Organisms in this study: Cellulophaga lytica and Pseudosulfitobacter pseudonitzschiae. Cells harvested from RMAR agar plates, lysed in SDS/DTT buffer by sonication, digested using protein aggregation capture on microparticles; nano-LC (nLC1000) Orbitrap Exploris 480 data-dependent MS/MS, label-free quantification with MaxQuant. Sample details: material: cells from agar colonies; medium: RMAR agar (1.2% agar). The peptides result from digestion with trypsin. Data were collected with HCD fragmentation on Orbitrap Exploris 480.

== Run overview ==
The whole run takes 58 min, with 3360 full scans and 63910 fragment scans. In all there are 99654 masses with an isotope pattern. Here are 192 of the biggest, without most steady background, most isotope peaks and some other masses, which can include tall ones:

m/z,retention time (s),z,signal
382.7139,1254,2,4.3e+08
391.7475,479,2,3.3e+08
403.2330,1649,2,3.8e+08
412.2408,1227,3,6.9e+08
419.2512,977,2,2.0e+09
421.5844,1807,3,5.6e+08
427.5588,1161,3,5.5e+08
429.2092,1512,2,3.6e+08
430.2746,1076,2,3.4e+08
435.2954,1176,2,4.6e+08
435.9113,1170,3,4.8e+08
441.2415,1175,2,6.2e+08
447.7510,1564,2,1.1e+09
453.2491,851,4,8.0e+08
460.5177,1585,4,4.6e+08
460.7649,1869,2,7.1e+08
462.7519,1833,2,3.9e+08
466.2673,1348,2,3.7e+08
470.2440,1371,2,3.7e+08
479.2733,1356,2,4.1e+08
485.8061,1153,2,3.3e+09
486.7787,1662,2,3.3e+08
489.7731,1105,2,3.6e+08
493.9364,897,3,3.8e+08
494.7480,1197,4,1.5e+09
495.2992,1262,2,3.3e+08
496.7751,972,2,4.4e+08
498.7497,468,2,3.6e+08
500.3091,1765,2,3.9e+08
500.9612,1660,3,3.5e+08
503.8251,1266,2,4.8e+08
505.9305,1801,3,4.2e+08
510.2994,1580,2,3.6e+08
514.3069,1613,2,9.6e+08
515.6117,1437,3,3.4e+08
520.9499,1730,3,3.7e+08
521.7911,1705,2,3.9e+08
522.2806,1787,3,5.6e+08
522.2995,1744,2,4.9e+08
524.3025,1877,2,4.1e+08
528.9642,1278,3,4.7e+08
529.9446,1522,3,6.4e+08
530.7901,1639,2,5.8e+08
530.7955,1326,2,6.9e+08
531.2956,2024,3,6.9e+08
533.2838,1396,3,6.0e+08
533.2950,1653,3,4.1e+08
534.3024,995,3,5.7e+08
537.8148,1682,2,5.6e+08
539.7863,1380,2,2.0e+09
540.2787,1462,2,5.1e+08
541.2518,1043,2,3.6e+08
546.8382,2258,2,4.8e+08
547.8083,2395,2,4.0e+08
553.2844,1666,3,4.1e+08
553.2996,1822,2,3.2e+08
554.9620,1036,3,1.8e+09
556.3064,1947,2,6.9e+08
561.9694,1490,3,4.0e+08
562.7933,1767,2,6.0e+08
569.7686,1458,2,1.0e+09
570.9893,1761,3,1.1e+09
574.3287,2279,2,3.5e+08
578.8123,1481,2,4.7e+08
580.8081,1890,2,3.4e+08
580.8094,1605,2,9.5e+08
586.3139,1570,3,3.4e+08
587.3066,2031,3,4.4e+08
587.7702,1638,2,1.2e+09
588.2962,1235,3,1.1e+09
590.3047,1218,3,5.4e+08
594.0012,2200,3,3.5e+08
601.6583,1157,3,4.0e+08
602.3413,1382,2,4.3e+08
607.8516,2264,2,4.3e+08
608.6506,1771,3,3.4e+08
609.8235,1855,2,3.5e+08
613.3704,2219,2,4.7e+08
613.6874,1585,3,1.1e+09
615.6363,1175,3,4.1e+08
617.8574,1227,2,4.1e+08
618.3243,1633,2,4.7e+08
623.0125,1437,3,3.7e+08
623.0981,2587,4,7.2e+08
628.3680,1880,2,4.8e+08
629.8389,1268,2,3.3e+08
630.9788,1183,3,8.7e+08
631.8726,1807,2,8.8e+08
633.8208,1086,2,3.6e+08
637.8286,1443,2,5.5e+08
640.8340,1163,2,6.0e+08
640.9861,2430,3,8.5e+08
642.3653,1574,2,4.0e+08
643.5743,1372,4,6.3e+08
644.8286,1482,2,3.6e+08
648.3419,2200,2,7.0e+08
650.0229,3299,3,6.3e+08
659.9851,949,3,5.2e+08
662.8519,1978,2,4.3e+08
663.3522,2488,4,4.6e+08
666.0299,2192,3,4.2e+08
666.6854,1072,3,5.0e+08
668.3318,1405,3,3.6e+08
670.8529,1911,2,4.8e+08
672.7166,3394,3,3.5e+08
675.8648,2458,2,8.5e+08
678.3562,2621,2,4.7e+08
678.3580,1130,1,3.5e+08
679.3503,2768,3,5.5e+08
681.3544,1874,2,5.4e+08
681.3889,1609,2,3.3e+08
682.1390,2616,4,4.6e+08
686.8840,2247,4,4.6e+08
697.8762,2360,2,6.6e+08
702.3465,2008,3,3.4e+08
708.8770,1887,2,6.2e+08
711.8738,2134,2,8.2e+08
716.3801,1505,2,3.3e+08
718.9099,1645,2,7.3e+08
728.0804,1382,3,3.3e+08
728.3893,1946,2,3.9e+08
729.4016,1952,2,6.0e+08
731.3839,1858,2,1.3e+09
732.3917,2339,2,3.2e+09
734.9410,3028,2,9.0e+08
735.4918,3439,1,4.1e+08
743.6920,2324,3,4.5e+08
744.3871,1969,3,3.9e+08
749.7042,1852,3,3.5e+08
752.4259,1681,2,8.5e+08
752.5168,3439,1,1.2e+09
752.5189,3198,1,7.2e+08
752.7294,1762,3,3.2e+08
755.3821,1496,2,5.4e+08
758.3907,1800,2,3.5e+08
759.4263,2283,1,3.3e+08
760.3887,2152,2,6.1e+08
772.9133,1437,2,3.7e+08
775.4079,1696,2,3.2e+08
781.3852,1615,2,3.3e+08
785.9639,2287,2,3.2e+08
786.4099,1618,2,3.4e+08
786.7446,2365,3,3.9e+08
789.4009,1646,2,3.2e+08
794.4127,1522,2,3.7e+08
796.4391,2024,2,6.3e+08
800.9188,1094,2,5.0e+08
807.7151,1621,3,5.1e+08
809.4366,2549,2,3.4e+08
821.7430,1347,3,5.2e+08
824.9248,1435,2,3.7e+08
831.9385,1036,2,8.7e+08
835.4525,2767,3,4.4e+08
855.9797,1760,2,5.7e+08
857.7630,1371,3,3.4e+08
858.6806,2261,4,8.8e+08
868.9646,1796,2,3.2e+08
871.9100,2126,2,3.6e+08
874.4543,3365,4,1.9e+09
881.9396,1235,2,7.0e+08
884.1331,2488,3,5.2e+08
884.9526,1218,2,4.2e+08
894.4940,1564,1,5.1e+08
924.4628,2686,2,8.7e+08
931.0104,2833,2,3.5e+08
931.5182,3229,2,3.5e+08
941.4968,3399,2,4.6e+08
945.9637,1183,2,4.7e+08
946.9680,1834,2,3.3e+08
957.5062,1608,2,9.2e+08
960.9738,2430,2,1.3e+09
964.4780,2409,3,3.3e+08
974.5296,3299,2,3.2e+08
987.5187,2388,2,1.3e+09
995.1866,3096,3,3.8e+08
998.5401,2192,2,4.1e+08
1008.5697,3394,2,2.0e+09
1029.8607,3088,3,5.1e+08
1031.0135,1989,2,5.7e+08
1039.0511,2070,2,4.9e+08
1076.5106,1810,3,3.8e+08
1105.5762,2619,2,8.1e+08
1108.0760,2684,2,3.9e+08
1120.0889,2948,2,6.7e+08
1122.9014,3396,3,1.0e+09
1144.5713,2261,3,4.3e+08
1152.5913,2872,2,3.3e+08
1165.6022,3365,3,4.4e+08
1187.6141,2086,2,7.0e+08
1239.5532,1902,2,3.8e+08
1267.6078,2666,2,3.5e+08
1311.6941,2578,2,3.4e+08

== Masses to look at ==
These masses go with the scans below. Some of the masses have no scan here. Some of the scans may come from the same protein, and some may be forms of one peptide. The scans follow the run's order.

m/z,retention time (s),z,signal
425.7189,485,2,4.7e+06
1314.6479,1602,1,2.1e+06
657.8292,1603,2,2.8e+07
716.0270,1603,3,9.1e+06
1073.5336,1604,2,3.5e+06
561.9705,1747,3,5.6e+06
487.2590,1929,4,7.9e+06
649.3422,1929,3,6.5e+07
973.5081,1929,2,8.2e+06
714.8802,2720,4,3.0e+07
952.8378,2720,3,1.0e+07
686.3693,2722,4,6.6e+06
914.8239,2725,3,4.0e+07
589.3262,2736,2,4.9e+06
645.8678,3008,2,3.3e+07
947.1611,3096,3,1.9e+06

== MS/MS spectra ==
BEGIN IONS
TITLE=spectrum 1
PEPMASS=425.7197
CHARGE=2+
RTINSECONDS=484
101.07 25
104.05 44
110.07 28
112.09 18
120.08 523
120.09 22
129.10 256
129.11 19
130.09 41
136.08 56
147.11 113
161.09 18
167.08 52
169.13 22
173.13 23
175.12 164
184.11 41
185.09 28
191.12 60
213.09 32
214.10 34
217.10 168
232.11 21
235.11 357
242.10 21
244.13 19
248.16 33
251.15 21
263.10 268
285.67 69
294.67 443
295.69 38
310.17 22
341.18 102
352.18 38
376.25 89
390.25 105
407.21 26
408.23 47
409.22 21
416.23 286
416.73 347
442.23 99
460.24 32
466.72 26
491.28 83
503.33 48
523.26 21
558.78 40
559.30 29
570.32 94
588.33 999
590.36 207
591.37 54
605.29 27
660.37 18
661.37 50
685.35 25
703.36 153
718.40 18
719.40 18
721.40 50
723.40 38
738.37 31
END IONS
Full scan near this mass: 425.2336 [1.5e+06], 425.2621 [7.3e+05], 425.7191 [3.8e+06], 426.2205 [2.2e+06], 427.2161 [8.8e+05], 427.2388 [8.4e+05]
First choice: FDPDKTK - 0.99
Source protein: Glutamate--tRNA ligase (gltX, F0RHB1)
Assigned peaks: y1 at 147.11 | y2 at 248.16 | y3 at 376.25 | y4 at 491.28 | y5 at 588.33 | y5^2 at 294.67 | y6 at 703.36 | y6^2 at 352.18 | b2 at 263.10 | y1-H2O at 129.10 | y1-NH3 at 130.09 | y5-H2O at 570.32 | y5-H2O^2 at 285.67 | y6-H2O at 685.35 | a2 at 235.11 | internal DP-CO at 185.09 | internal DP at 213.09 | internal DK at 244.13 | internal PDK at 341.18 | internal PDKT at 442.23 | imm(F) at 120.08

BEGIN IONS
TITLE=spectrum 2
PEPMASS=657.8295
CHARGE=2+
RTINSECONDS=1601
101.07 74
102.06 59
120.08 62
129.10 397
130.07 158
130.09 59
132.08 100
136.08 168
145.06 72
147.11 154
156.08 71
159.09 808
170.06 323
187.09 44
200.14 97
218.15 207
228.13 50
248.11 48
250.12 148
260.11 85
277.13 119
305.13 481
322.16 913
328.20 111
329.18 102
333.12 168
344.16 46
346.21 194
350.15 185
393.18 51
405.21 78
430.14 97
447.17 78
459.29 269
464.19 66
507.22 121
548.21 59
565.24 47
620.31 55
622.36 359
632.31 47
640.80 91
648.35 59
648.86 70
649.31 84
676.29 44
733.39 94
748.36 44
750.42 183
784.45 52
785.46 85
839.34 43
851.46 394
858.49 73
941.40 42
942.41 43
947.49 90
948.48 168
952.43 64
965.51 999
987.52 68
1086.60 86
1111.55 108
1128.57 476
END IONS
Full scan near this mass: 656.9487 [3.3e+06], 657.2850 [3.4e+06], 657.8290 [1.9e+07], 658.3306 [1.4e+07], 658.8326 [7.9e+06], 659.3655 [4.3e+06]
First choice: WYNTQYLQAK - 0.99
Source protein: Glutamate--tRNA ligase (gltX, F0RHB1)
Assigned peaks: y1 at 147.11 | y2 at 218.15 | y3 at 346.21 | y4 at 459.29 | y5 at 622.36 | y6 at 750.42 | y7 at 851.46 | y8 at 965.51 | y9 at 1128.57 | b2 at 350.15 | b3 at 464.19 | b4 at 565.24 | y1-H2O at 129.10 | y1-NH3 at 130.09 | y2-H2O at 200.14 | y3-H2O at 328.20 | y3-NH3 at 329.18 | y6-NH3 at 733.39 | y8-H2O at 947.49 | y8-NH3 at 948.48 | y9-NH3 at 1111.55 | b3-NH3 at 447.17 | b4-NH3 at 548.21 | b6-NH3 at 839.34 | a2 at 322.16 | precursor-NH3^2 at 649.31 | internal NTQ at 344.16 | internal TQY at 393.18 | internal QYL at 405.21 | internal YNTQ at 507.22 | imm(Q) at 101.07 | imm(Y) at 136.08 | imm(W) at 159.09

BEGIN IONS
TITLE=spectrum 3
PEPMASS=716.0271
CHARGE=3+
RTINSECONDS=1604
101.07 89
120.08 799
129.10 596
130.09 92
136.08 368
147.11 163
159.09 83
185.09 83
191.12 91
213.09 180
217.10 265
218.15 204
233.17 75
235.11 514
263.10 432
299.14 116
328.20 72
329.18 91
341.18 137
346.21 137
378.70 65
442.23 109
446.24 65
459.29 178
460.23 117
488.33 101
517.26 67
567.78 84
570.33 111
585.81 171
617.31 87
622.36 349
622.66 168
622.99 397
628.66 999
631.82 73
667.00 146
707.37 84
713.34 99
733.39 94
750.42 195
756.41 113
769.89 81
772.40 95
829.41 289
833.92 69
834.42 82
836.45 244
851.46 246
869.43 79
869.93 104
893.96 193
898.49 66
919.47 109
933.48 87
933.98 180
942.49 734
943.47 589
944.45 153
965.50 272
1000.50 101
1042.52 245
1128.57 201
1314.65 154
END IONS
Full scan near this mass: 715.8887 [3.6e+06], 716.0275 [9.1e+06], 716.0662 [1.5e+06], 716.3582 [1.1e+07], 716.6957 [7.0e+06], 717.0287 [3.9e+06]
Relative to scan 2, the neutral mass is about 831.42 Da heavier. Shared peaks include that scan's y2, y3, y4, y5, y6, y7, y8 and y9.
First choice: FDPDKTKWYNTQYLQAK - 0.99
Source protein: Glutamate--tRNA ligase (gltX, F0RHB1)
Assigned peaks: y1 at 147.11 | y2 at 218.15 | y3 at 346.21 | y4 at 459.29 | y5 at 622.36 | y6 at 750.42 | y7 at 851.46 | y8 at 965.50 | y9 at 1128.57 | y10 at 1314.65 | y12^2 at 772.40 | y13^2 at 836.45 | y14^2 at 893.96 | y15^2 at 942.49 | y15^3 at 628.66 | y16^3 at 667.00 | b2 at 263.10 | y1-H2O at 129.10 | y1-NH3 at 130.09 | y3-H2O at 328.20 | y3-NH3 at 329.18 | y6-NH3 at 733.39 | y15-H2O^2 at 933.48 | y15-NH3^2 at 933.98 | a2 at 235.11 | internal DP-CO at 185.09 | internal DP at 213.09 | internal PDK at 341.18 | internal PDKT at 442.23 | internal PDKTK at 570.33 | internal PDKTKW at 756.41 | imm(Q) at 101.07 | imm(F) at 120.08 | imm(Y) at 136.08 | imm(W) at 159.09

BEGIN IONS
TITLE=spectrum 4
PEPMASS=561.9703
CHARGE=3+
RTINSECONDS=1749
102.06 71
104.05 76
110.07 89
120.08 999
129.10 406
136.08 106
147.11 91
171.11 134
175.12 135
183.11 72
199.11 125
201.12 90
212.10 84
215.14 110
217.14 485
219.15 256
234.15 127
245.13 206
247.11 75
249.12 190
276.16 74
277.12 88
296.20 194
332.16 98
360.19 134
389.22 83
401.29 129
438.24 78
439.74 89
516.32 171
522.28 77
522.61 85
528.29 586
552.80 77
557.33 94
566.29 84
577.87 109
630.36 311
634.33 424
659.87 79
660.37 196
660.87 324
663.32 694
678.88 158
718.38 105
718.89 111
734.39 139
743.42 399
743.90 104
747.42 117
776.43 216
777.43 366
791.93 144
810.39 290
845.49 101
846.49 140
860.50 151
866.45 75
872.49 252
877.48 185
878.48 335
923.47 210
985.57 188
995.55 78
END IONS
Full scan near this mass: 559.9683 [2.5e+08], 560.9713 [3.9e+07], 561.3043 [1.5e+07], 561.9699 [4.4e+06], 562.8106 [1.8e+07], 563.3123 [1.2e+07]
First choice: TPENEKLELNDIIR - 0.99
Source protein: Glutamate--tRNA ligase (gltX, F0RHB1)
Assigned peaks: y1 at 175.12 | y3 at 401.29 | y4 at 516.32 | y5 at 630.36 | y7 at 872.49 | y8 at 985.57 | y11^2 at 678.88 | y13^2 at 791.93 | y13^3 at 528.29 | b2 at 199.11 | y12-H2O^2 at 734.39 | a2 at 171.11 | imm(E) at 102.06

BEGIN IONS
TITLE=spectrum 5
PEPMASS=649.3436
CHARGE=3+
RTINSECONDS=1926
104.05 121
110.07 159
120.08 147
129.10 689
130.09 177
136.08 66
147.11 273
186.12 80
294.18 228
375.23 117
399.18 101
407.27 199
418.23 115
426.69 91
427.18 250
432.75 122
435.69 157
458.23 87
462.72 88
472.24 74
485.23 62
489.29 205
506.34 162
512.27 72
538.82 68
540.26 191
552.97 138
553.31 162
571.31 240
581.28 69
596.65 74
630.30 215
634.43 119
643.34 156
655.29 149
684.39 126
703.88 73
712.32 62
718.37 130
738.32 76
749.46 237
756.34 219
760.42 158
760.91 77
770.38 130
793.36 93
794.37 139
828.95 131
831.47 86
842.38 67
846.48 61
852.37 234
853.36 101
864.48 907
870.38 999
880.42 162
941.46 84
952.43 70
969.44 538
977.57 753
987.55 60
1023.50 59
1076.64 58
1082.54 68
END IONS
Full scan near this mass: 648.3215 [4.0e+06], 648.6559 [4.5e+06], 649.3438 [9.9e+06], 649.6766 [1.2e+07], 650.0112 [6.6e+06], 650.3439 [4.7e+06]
First choice: GTMHIDTNVLDDKVLFK - 0.99
Source protein: Glutamate--tRNA ligase (gltX, F0RHB1)
Assigned peaks: y1 at 147.11 | y2 at 294.18 | y3 at 407.27 | y4 at 506.34 | y5 at 634.43 | y6 at 749.46 | y6^2 at 375.23 | y7 at 864.48 | y7^2 at 432.75 | y8 at 977.57 | y8^2 at 489.29 | y9 at 1076.64 | y9^2 at 538.82 | y12^2 at 703.88 | y13^2 at 760.42 | y14^2 at 828.95 | y14^3 at 552.97 | y15^3 at 596.65 | b4 at 427.18 | b5 at 540.26 | b6 at 655.29 | b7 at 756.34 | b8 at 870.38 | b8^2 at 435.69 | b9 at 969.44 | b9^2 at 485.23 | b10 at 1082.54 | b14^2 at 770.38 | y1-H2O at 129.10 | y1-NH3 at 130.09 | y7-H2O at 846.48 | b7-H2O at 738.32 | b8-H2O at 852.37 | b8-NH3 at 853.36 | b8-H2O^2 at 426.69 | b13-NH3^2 at 712.32 | a4 at 399.18 | a5 at 512.27 | a8 at 842.38 | a9 at 941.46 | precursor-H2O^3 at 643.34 | internal DDKV at 458.23 | internal LDDK at 472.24 | imm(M) at 104.05 | imm(H) at 110.07 | imm(F) at 120.08 | y14^3 isotope at 553.31

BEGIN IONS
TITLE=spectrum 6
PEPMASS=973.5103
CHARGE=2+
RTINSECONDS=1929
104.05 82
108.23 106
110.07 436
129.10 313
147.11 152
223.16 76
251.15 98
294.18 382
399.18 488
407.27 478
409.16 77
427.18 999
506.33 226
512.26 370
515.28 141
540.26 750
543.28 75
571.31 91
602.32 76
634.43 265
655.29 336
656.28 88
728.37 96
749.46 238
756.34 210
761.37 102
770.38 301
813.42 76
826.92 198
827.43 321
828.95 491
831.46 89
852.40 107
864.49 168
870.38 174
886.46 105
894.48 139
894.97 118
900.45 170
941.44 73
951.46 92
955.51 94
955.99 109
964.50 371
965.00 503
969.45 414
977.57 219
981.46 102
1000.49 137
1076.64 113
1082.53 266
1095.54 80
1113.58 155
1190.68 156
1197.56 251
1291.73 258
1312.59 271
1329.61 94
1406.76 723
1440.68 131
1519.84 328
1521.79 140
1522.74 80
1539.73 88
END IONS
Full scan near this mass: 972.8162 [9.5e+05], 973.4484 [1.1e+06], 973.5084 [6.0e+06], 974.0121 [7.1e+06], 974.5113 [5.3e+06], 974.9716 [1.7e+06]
Same neutral mass as scan 5, in a different charge state and at about the same time. Shared peaks include that scan's y3, y4, y5, y6, y7, y8, y9 and y14^2.
First choice: GTMHIDTNVLDDKVLFK - 0.99
Source protein: Glutamate--tRNA ligase (gltX, F0RHB1)
Assigned peaks: y1 at 147.11 | y2 at 294.18 | y3 at 407.27 | y4 at 506.33 | y5 at 634.43 | y6 at 749.46 | y7 at 864.49 | y8 at 977.57 | y9 at 1076.64 | y10 at 1190.68 | y11 at 1291.73 | y12 at 1406.76 | y13 at 1519.84 | y14^2 at 828.95 | y15^2 at 894.48 | b4 at 427.18 | b5 at 540.26 | b6 at 655.29 | b7 at 756.34 | b8 at 870.38 | b9 at 969.45 | b10 at 1082.53 | b11 at 1197.56 | b12 at 1312.59 | b13 at 1440.68 | b14^2 at 770.38 | b15^2 at 826.92 | b16^2 at 900.45 | y1-H2O at 129.10 | b4-H2O at 409.16 | b14-H2O^2 at 761.37 | a4 at 399.18 | a5 at 512.26 | precursor-H2O^2 at 964.50 | precursor-NH3^2 at 965.00 | internal HI-CO at 223.16 | internal HI at 251.15 | imm(M) at 104.05 | imm(H) at 110.07 | b15^2 isotope at 827.43

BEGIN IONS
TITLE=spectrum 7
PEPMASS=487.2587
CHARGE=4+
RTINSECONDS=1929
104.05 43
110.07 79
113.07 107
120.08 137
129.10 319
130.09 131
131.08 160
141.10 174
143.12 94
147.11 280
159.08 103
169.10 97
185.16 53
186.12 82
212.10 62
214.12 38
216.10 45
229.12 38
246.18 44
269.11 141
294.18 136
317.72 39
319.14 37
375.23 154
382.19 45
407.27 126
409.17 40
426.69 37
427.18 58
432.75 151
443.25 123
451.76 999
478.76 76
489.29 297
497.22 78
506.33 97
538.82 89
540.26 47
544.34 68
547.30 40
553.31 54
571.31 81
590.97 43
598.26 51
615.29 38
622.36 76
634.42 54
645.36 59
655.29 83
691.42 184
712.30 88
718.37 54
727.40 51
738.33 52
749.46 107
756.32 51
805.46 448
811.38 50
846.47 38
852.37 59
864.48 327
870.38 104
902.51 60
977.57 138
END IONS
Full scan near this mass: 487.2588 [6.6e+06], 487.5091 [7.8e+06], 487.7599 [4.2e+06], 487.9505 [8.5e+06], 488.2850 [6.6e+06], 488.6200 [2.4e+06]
The same neutral mass as scan 6, at another charge and at about the same time. Recurring here: that scan's y1, y2, y3, y4, y5, y6, y7 and y8.
First choice: GTMHIDTNVLDDKVLFK - 0.99
Source protein: Glutamate--tRNA ligase (gltX, F0RHB1)
Assigned peaks: y1 at 147.11 | y2 at 294.18 | y3 at 407.27 | y4 at 506.33 | y5 at 634.42 | y5^2 at 317.72 | y6 at 749.46 | y6^2 at 375.23 | y7 at 864.48 | y7^2 at 432.75 | y8 at 977.57 | y8^2 at 489.29 | y9^2 at 538.82 | b2 at 159.08 | b4 at 427.18 | b5 at 540.26 | b6 at 655.29 | b8 at 870.38 | y1-H2O at 129.10 | y1-NH3 at 130.09 | y7-H2O at 846.47 | b4-H2O at 409.17 | b6-H2O^2 at 319.14 | b7-H2O at 738.33 | b8-H2O at 852.37 | b8-H2O^2 at 426.69 | a2 at 131.08 | internal NV-CO at 186.12 | internal NV at 214.12 | internal TN at 216.10 | internal ID at 229.12 | internal MH at 269.11 | internal MHI at 382.19 | internal MHID at 497.22 | imm(M) at 104.05 | imm(H) at 110.07 | imm(F) at 120.08

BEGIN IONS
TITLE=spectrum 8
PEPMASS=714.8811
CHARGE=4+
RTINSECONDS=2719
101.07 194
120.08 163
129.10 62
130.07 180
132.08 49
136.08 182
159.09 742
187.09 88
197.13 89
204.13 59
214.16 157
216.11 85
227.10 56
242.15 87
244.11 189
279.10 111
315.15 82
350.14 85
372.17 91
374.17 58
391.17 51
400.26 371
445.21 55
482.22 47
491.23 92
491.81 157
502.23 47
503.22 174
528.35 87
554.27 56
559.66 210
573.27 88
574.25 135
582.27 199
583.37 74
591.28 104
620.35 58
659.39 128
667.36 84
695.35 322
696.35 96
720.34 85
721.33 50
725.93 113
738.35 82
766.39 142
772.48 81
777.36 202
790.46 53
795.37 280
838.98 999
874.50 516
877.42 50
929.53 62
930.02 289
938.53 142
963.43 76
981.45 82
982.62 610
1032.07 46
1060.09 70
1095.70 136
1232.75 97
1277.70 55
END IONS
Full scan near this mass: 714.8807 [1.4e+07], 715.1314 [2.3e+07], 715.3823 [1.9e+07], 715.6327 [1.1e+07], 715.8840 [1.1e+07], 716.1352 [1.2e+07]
First choice: QLYDAFGWQAPEFAHLPLIMKPVGK - 0.99
Source protein: Glutamate--tRNA ligase (gltX, F0RHB1)
Assigned peaks: y2 at 204.13 | y4 at 400.26 | y5 at 528.35 | y6 at 659.39 | y7 at 772.48 | y9 at 982.62 | y9^2 at 491.81 | y10 at 1095.70 | y11 at 1232.75 | y13^2 at 725.93 | y14^2 at 790.46 | y15^2 at 838.98 | y15^3 at 559.66 | y16^2 at 874.50 | y17^2 at 938.53 | y19^2 at 1060.09 | b2 at 242.15 | b5 at 591.28 | b6 at 738.35 | b7 at 795.37 | b8 at 981.45 | y1-H2O at 129.10 | y17-H2O^2 at 929.53 | y17-NH3^2 at 930.02 | b4-H2O at 502.23 | b4-NH3 at 503.22 | b5-H2O at 573.27 | b5-NH3 at 574.25 | b6-H2O at 720.34 | b7-H2O at 777.36 | b8-H2O at 963.43 | a1 at 101.07 | a2 at 214.16 | internal PV at 197.13 | internal GW-CO at 216.11 | internal PE at 227.10 | internal GW at 244.11 | internal YD at 279.10 | internal WQ at 315.15 | internal YDA at 350.14 | internal GWQ at 372.17 | internal PEF at 374.17 | internal APEF at 445.21 | internal PEFAH at 582.27 | internal PLIMK at 583.37 | internal PEFAHL at 695.35 | imm(F) at 120.08 | imm(Y) at 136.08 | imm(W) at 159.09

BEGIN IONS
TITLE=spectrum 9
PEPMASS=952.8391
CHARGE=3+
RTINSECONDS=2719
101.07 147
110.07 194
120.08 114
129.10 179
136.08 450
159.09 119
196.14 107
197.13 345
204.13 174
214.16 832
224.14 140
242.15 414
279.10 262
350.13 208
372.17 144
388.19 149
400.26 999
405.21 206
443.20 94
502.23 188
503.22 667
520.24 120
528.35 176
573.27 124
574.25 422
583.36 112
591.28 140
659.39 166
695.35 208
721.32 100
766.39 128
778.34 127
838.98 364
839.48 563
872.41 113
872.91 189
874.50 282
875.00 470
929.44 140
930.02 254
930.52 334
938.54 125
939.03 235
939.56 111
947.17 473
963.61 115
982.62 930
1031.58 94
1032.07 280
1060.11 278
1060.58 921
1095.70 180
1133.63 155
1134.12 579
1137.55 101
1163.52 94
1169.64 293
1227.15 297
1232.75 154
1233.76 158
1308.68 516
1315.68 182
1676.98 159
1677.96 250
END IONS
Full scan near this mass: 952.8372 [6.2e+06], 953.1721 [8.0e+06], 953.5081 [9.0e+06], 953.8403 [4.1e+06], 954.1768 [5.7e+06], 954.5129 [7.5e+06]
The same neutral mass as scan 8, at another charge and at about the same time. Shared peaks include scan 8's y5, y6, y9, y10, y11, y15^2, y16^2 and y17^2.
First choice: QLYDAFGWQAPEFAHLPLIMKPVGK - 0.99
Source protein: Glutamate--tRNA ligase (gltX, F0RHB1)
Assigned peaks: y2 at 204.13 | y4 at 400.26 | y5 at 528.35 | y6 at 659.39 | y9 at 982.62 | y10 at 1095.70 | y11 at 1232.75 | y15^2 at 838.98 | y16^2 at 874.50 | y17^2 at 938.54 | y18^2 at 1031.58 | b2 at 242.15 | b3 at 405.21 | b4 at 520.24 | b5 at 591.28 | y1-H2O at 129.10 | y17-NH3^2 at 930.02 | b2-H2O at 224.14 | b3-NH3 at 388.19 | b4-H2O at 502.23 | b4-NH3 at 503.22 | b5-H2O at 573.27 | b5-NH3 at 574.25 | b6-NH3 at 721.32 | b7-NH3 at 778.34 | b10-NH3 at 1163.52 | b15-H2O^2 at 872.41 | b16-NH3^2 at 929.44 | a1 at 101.07 | a2 at 214.16 | precursor-NH3^3 at 947.17 | internal PV at 197.13 | internal YD at 279.10 | internal YDA at 350.13 | internal GWQ at 372.17 | internal GWQA at 443.20 | internal PLIMK at 583.36 | internal PEFAHL at 695.35 | imm(H) at 110.07 | imm(F) at 120.08 | imm(Y) at 136.08 | imm(W) at 159.09 | y15^2 isotope at 839.48 | b15-H2O^2 isotope at 872.91 | y16^2 isotope at 875.00 | y17-NH3^2 isotope at 930.52 | y17^2 isotope at 939.03 | y11 isotope at 1233.76

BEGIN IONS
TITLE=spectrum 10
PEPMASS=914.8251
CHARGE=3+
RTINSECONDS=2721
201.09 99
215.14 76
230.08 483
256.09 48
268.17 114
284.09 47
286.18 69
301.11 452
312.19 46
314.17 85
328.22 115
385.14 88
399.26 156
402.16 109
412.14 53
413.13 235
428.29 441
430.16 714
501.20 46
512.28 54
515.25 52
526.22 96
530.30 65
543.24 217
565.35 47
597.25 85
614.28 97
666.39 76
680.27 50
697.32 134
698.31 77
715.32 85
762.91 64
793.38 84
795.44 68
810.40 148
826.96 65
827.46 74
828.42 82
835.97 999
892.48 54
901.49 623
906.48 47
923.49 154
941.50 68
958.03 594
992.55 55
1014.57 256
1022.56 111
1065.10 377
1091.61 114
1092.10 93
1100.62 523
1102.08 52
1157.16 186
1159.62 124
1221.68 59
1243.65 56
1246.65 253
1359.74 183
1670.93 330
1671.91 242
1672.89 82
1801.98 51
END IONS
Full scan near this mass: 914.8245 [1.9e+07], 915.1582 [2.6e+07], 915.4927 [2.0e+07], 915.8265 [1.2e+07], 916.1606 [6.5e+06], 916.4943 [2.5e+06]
First choice: DNAEIATLLMPTILSHVQETHPLAK - 0.99
Source protein: Glutamate--tRNA ligase (gltX, F0RHB1)
Assigned peaks: y4 at 428.29 | y5 at 565.35 | y6 at 666.39 | y7 at 795.44 | y8 at 923.49 | y9 at 1022.56 | y10 at 1159.62 | y11 at 1246.65 | y12 at 1359.74 | y15 at 1670.93 | y15^2 at 835.97 | y16 at 1801.98 | y16^2 at 901.49 | y17^2 at 958.03 | y18^2 at 1014.57 | y19^2 at 1065.10 | y20^2 at 1100.62 | y21^2 at 1157.16 | y22^2 at 1221.68 | b2 at 230.08 | b3 at 301.11 | b4 at 430.16 | b5 at 543.24 | b6 at 614.28 | b7 at 715.32 | b9 at 941.50 | y15-H2O^2 at 826.96 | y16-H2O^2 at 892.48 | y20-H2O^2 at 1091.61 | y20-NH3^2 at 1092.10 | b3-NH3 at 284.09 | b4-H2O at 412.14 | b4-NH3 at 413.13 | b5-NH3 at 526.22 | b6-NH3 at 597.25 | b7-H2O at 697.32 | b8-H2O at 810.40 | a4 at 402.16 | a5 at 515.25 | internal AE at 201.09 | internal TL at 215.14 | internal IAT-H2O at 268.17 | internal IAT at 286.18 | internal PTI at 312.19 | internal AEI at 314.17 | internal TLL at 328.22 | internal IATL at 399.26 | y15-H2O^2 isotope at 827.46

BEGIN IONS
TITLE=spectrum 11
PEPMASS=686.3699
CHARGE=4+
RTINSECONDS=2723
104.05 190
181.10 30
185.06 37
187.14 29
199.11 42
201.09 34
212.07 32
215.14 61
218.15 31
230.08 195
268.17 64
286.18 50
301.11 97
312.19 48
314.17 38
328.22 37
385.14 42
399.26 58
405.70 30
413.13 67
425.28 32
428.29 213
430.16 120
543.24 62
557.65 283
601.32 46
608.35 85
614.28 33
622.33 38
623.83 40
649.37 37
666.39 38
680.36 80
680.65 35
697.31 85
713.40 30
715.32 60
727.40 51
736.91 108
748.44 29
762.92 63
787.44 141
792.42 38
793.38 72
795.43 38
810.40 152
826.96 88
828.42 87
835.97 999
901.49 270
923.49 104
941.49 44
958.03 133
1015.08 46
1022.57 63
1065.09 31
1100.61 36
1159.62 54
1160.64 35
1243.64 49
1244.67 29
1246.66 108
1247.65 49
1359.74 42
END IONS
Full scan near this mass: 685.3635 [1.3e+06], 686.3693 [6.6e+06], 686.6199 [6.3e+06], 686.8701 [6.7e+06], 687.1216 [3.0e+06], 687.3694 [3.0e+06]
Same neutral mass as scan 10, in a different charge state and at about the same time. Shared peaks include that scan's y10, y11, y12, y15^2, y16^2, y17^2, y19^2 and y20^2.
First choice: DNAEIATLLMPTILSHVQETHPLAK - 0.99
Source protein: Glutamate--tRNA ligase (gltX, F0RHB1)
Assigned peaks: y2 at 218.15 | y4 at 428.29 | y6 at 666.39 | y7 at 795.43 | y8 at 923.49 | y9 at 1022.57 | y10 at 1159.62 | y11 at 1246.66 | y11^2 at 623.83 | y12 at 1359.74 | y12^2 at 680.36 | y13^2 at 736.91 | y14^2 at 787.44 | y15^2 at 835.97 | y15^3 at 557.65 | y16^2 at 901.49 | y16^3 at 601.32 | y17^2 at 958.03 | y19^2 at 1065.09 | y20^2 at 1100.61 | b2 at 230.08 | b3 at 301.11 | b4 at 430.16 | b5 at 543.24 | b6 at 614.28 | b7 at 715.32 | b8 at 828.42 | b9 at 941.49 | y6-NH3 at 649.37 | y15-H2O^2 at 826.96 | b2-H2O at 212.07 | b4-NH3 at 413.13 | b7-H2O at 697.31 | b8-H2O at 810.40 | internal PT-H2O at 181.10 | internal TL-CO at 187.14 | internal PT at 199.11 | internal AE at 201.09 | internal TL at 215.14 | internal IAT-H2O at 268.17 | internal IAT at 286.18 | internal PTI at 312.19 | internal AEI at 314.17 | internal TLL at 328.22 | internal IATL at 399.26 | internal PTIL at 425.28 | imm(M) at 104.05

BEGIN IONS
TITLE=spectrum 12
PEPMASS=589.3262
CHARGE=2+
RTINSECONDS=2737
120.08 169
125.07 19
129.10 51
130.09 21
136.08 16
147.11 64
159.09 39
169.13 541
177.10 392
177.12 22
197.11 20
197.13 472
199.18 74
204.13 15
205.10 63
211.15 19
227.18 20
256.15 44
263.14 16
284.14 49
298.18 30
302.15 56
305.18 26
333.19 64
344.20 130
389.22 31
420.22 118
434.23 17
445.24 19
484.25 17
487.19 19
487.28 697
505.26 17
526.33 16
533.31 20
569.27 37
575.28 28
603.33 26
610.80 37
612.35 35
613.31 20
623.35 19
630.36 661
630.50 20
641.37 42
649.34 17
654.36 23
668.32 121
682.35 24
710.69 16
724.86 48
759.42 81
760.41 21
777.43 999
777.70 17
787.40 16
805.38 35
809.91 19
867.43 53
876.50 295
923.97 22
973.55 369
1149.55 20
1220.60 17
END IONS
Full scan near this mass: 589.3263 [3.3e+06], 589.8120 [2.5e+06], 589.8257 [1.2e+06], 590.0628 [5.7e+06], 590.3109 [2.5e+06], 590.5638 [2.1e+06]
First choice: GFPVFPLSWK - 0.99
Source protein: Glutamate--tRNA ligase (gltX, F0RHB1)
Assigned peaks: y1 at 147.11 | y2 at 333.19 | y3 at 420.22 | y4 at 533.31 | y5 at 630.36 | y6 at 777.43 | y6^2 at 389.22 | y7 at 876.50 | y8 at 973.55 | y8^2 at 487.28 | b2 at 205.10 | b3 at 302.15 | y1-H2O at 129.10 | y1-NH3 at 130.09 | y5-H2O at 612.35 | y6-H2O at 759.42 | b3-H2O at 284.14 | a2 at 177.10 | internal PV-CO at 169.13 | internal PV at 197.13 | internal PL at 211.15 | internal PLS at 298.18 | internal FPV at 344.20 | internal FPLS at 445.24 | internal PLSW at 484.25 | internal PVFPLS at 641.37 | imm(F) at 120.08 | imm(W) at 159.09

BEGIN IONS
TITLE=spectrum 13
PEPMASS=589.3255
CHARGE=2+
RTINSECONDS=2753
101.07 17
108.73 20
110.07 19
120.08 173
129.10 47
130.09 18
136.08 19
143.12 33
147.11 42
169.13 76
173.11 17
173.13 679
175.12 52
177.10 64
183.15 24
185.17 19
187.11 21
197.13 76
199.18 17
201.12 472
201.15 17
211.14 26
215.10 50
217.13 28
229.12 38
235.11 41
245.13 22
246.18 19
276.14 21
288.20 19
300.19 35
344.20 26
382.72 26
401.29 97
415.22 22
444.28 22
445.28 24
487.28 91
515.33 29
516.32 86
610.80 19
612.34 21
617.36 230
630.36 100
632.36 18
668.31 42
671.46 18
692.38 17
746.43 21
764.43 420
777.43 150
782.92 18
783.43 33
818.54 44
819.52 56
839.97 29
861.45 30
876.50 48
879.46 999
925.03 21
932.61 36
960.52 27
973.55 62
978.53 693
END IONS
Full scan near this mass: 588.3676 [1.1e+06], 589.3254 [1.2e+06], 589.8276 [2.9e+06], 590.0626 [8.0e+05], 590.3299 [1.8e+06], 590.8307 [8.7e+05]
The same precursor as scan 12 and at about the same time. Recurring here: that scan's y1, y5, y6, y7, y8 and y8^2.
First choice: GFPVFPLSWK - 0.85
Source protein: Glutamate--tRNA ligase (gltX, F0RHB1)
Assigned peaks: y1 at 147.11 | y5 at 630.36 | y6 at 777.43 | y7 at 876.50 | y8 at 973.55 | y8^2 at 487.28 | y1-H2O at 129.10 | y1-NH3 at 130.09 | a2 at 177.10 | imm(F) at 120.08

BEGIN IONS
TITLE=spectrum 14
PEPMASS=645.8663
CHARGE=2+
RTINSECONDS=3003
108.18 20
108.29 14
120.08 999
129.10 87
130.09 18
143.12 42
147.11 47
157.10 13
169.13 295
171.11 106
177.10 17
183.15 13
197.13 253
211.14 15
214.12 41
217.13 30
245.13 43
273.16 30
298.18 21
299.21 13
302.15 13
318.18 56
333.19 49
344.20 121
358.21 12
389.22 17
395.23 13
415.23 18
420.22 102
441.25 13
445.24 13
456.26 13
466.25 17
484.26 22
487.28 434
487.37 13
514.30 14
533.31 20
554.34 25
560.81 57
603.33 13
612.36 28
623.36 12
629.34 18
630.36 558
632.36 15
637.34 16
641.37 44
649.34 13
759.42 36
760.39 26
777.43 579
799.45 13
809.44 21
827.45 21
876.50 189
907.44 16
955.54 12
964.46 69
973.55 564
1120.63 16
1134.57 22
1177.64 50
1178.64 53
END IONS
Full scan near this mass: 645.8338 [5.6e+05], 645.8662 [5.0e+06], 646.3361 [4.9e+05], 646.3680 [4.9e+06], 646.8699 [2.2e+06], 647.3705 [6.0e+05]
Compared with scan 12, the neutral mass is about 113.08 Da heavier. The peaks in common include scan 12's y3, y4, y5, y6, y6^2, y7, y8 and y8^2. Shifted by that mass: that scan's b2 to 318.18 (b3 here), b3 to 415.23 (b4 here).
First choice: LGFPVFPLSWK - 0.99
Source protein: Glutamate--tRNA ligase (gltX, F0RHB1)
Assigned peaks: y1 at 147.11 | y2 at 333.19 | y3 at 420.22 | y4 at 533.31 | y5 at 630.36 | y6 at 777.43 | y6^2 at 389.22 | y7 at 876.50 | y8 at 973.55 | y8^2 at 487.28 | y9^2 at 560.81 | y10 at 1177.64 | b2 at 171.11 | b3 at 318.18 | b4 at 415.23 | b5 at 514.30 | y1-H2O at 129.10 | y1-NH3 at 130.09 | y6-H2O at 759.42 | y8-H2O at 955.54 | a2 at 143.12 | internal PV-CO at 169.13 | internal PL-CO at 183.15 | internal PV at 197.13 | internal PL at 211.14 | internal FP-CO at 217.13 | internal FP at 245.13 | internal PLS at 298.18 | internal GFP at 302.15 | internal FPV at 344.20 | internal FPL at 358.21 | internal PVFP at 441.25 | internal FPLS at 445.24 | internal PLSW at 484.26 | internal PVFPL at 554.34 | internal PVFPLS at 641.37 | imm(F) at 120.08 | y10 isotope at 1178.64

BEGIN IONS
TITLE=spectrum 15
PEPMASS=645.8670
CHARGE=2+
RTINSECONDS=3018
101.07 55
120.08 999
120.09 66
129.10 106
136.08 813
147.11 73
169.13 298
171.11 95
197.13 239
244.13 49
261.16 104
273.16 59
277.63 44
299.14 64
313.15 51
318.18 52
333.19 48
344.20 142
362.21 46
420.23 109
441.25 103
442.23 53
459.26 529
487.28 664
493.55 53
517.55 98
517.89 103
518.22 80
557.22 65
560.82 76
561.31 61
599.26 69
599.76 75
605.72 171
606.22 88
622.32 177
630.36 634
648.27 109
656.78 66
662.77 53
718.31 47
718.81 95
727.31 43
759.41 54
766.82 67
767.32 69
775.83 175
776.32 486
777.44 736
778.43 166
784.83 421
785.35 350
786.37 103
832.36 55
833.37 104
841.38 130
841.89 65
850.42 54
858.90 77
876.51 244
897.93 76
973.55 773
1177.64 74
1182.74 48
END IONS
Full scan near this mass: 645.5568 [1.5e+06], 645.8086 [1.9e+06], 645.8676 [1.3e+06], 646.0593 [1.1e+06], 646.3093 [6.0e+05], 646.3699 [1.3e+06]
The same precursor as scan 14 and at about the same time. Recurring here: that scan's y3, y5, y6, y7, y8, y8^2, y9^2 and y10.
First choice: LGFPVFPLSWK - 0.99
Source protein: Glutamate--tRNA ligase (gltX, F0RHB1)
Assigned peaks: y1 at 147.11 | y2 at 333.19 | y3 at 420.23 | y5 at 630.36 | y6 at 777.44 | y7 at 876.51 | y8 at 973.55 | y8^2 at 487.28 | y9^2 at 560.82 | y10 at 1177.64 | b2 at 171.11 | b3 at 318.18 | y1-H2O at 129.10 | y6-H2O at 759.41 | internal PV-CO at 169.13 | internal PV at 197.13 | internal FPV at 344.20 | internal PVFP at 441.25 | imm(F) at 120.08

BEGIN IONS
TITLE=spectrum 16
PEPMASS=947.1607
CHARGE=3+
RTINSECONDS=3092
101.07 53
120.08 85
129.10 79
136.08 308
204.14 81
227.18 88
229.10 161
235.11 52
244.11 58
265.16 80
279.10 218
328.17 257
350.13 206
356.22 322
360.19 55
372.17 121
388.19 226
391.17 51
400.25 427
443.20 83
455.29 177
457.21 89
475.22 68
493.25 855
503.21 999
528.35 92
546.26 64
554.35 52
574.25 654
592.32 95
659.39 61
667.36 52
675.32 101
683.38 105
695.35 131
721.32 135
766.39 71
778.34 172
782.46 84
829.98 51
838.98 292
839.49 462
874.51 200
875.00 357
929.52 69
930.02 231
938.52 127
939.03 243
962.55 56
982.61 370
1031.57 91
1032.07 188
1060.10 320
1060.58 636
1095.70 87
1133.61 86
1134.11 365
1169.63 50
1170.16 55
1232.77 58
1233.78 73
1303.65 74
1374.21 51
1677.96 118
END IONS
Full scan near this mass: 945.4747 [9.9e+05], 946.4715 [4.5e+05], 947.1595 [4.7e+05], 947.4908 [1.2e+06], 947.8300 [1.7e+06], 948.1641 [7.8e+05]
Compared with scan 8, this peptide measures about 17.04 Da lighter. The peaks in common include scan 8's y6, y9, y10, y11, y15^2, y16^2, y17^2 and y19^2. Moved by the same mass: scan 8's b5 to 574.25, b6 to 721.32, b7 to 778.34.
First choice: [Gln->pyro-Glu]-QLYDAFGWQAPEFAHLPLIMKPVGK - 0.99
Source protein: Glutamate--tRNA ligase (gltX, F0RHB1)
Assigned peaks: y2 at 204.14 | y4 at 400.25 | y5 at 528.35 | y6 at 659.39 | y9 at 982.61 | y10 at 1095.70 | y11 at 1232.77 | y15^2 at 838.98 | y16^2 at 874.51 | y17^2 at 938.52 | y18^2 at 1031.57 | y19^2 at 1060.10 | y20^2 at 1133.61 | b3 at 388.19 | b4 at 503.21 | b5 at 574.25 | b6 at 721.32 | b7 at 778.34 | y1-H2O at 129.10 | y15-H2O^2 at 829.98 | y17-H2O^2 at 929.52 | y17-NH3^2 at 930.02 | a3 at 360.19 | a4 at 475.22 | a5 at 546.26 | internal LI at 227.18 | internal GW at 244.11 | internal YD at 279.10 | internal YDA at 350.13 | internal GWQ at 372.17 | internal GWQA at 443.20 | internal PEFAHL at 695.35 | imm(Q) at 101.07 | imm(F) at 120.08 | imm(Y) at 136.08 | y15^2 isotope at 839.49 | y16^2 isotope at 875.00 | y17^2 isotope at 939.03 | y18^2 isotope at 1032.07 | y11 isotope at 1233.78

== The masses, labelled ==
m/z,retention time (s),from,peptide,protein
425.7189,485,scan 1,FDPDKTK,gltX
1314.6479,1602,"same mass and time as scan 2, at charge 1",WYNTQYLQAK,gltX
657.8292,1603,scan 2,WYNTQYLQAK,gltX
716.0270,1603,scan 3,FDPDKTKWYNTQYLQAK,gltX
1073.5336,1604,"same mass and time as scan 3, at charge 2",FDPDKTKWYNTQYLQAK,gltX
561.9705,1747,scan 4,TPENEKLELNDIIR,gltX
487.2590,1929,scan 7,GTMHIDTNVLDDKVLFK,gltX
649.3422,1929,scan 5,GTMHIDTNVLDDKVLFK,gltX
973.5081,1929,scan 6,GTMHIDTNVLDDKVLFK,gltX
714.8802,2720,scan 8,QLYDAFGWQAPEFAHLPLIMKPVGK,gltX
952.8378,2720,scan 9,QLYDAFGWQAPEFAHLPLIMKPVGK,gltX
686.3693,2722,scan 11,DNAEIATLLMPTILSHVQETHPLAK,gltX
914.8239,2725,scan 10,DNAEIATLLMPTILSHVQETHPLAK,gltX
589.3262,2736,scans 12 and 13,GFPVFPLSWK,gltX
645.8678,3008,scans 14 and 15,LGFPVFPLSWK,gltX
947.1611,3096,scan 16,[Gln->pyro-Glu]-QLYDAFGWQAPEFAHLPLIMKPVGK,gltX

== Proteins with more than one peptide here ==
- Scans 1, 2, 3, 4, 5, 6, 7, 8, 9, 10, 11, 12, 13, 14, 15 and 16: 9 peptides of Glutamate--tRNA ligase (gltX, F0RHB1). These scans cover residues 166-196, 234-258, 269-279 and 333-374 of its 503 residues.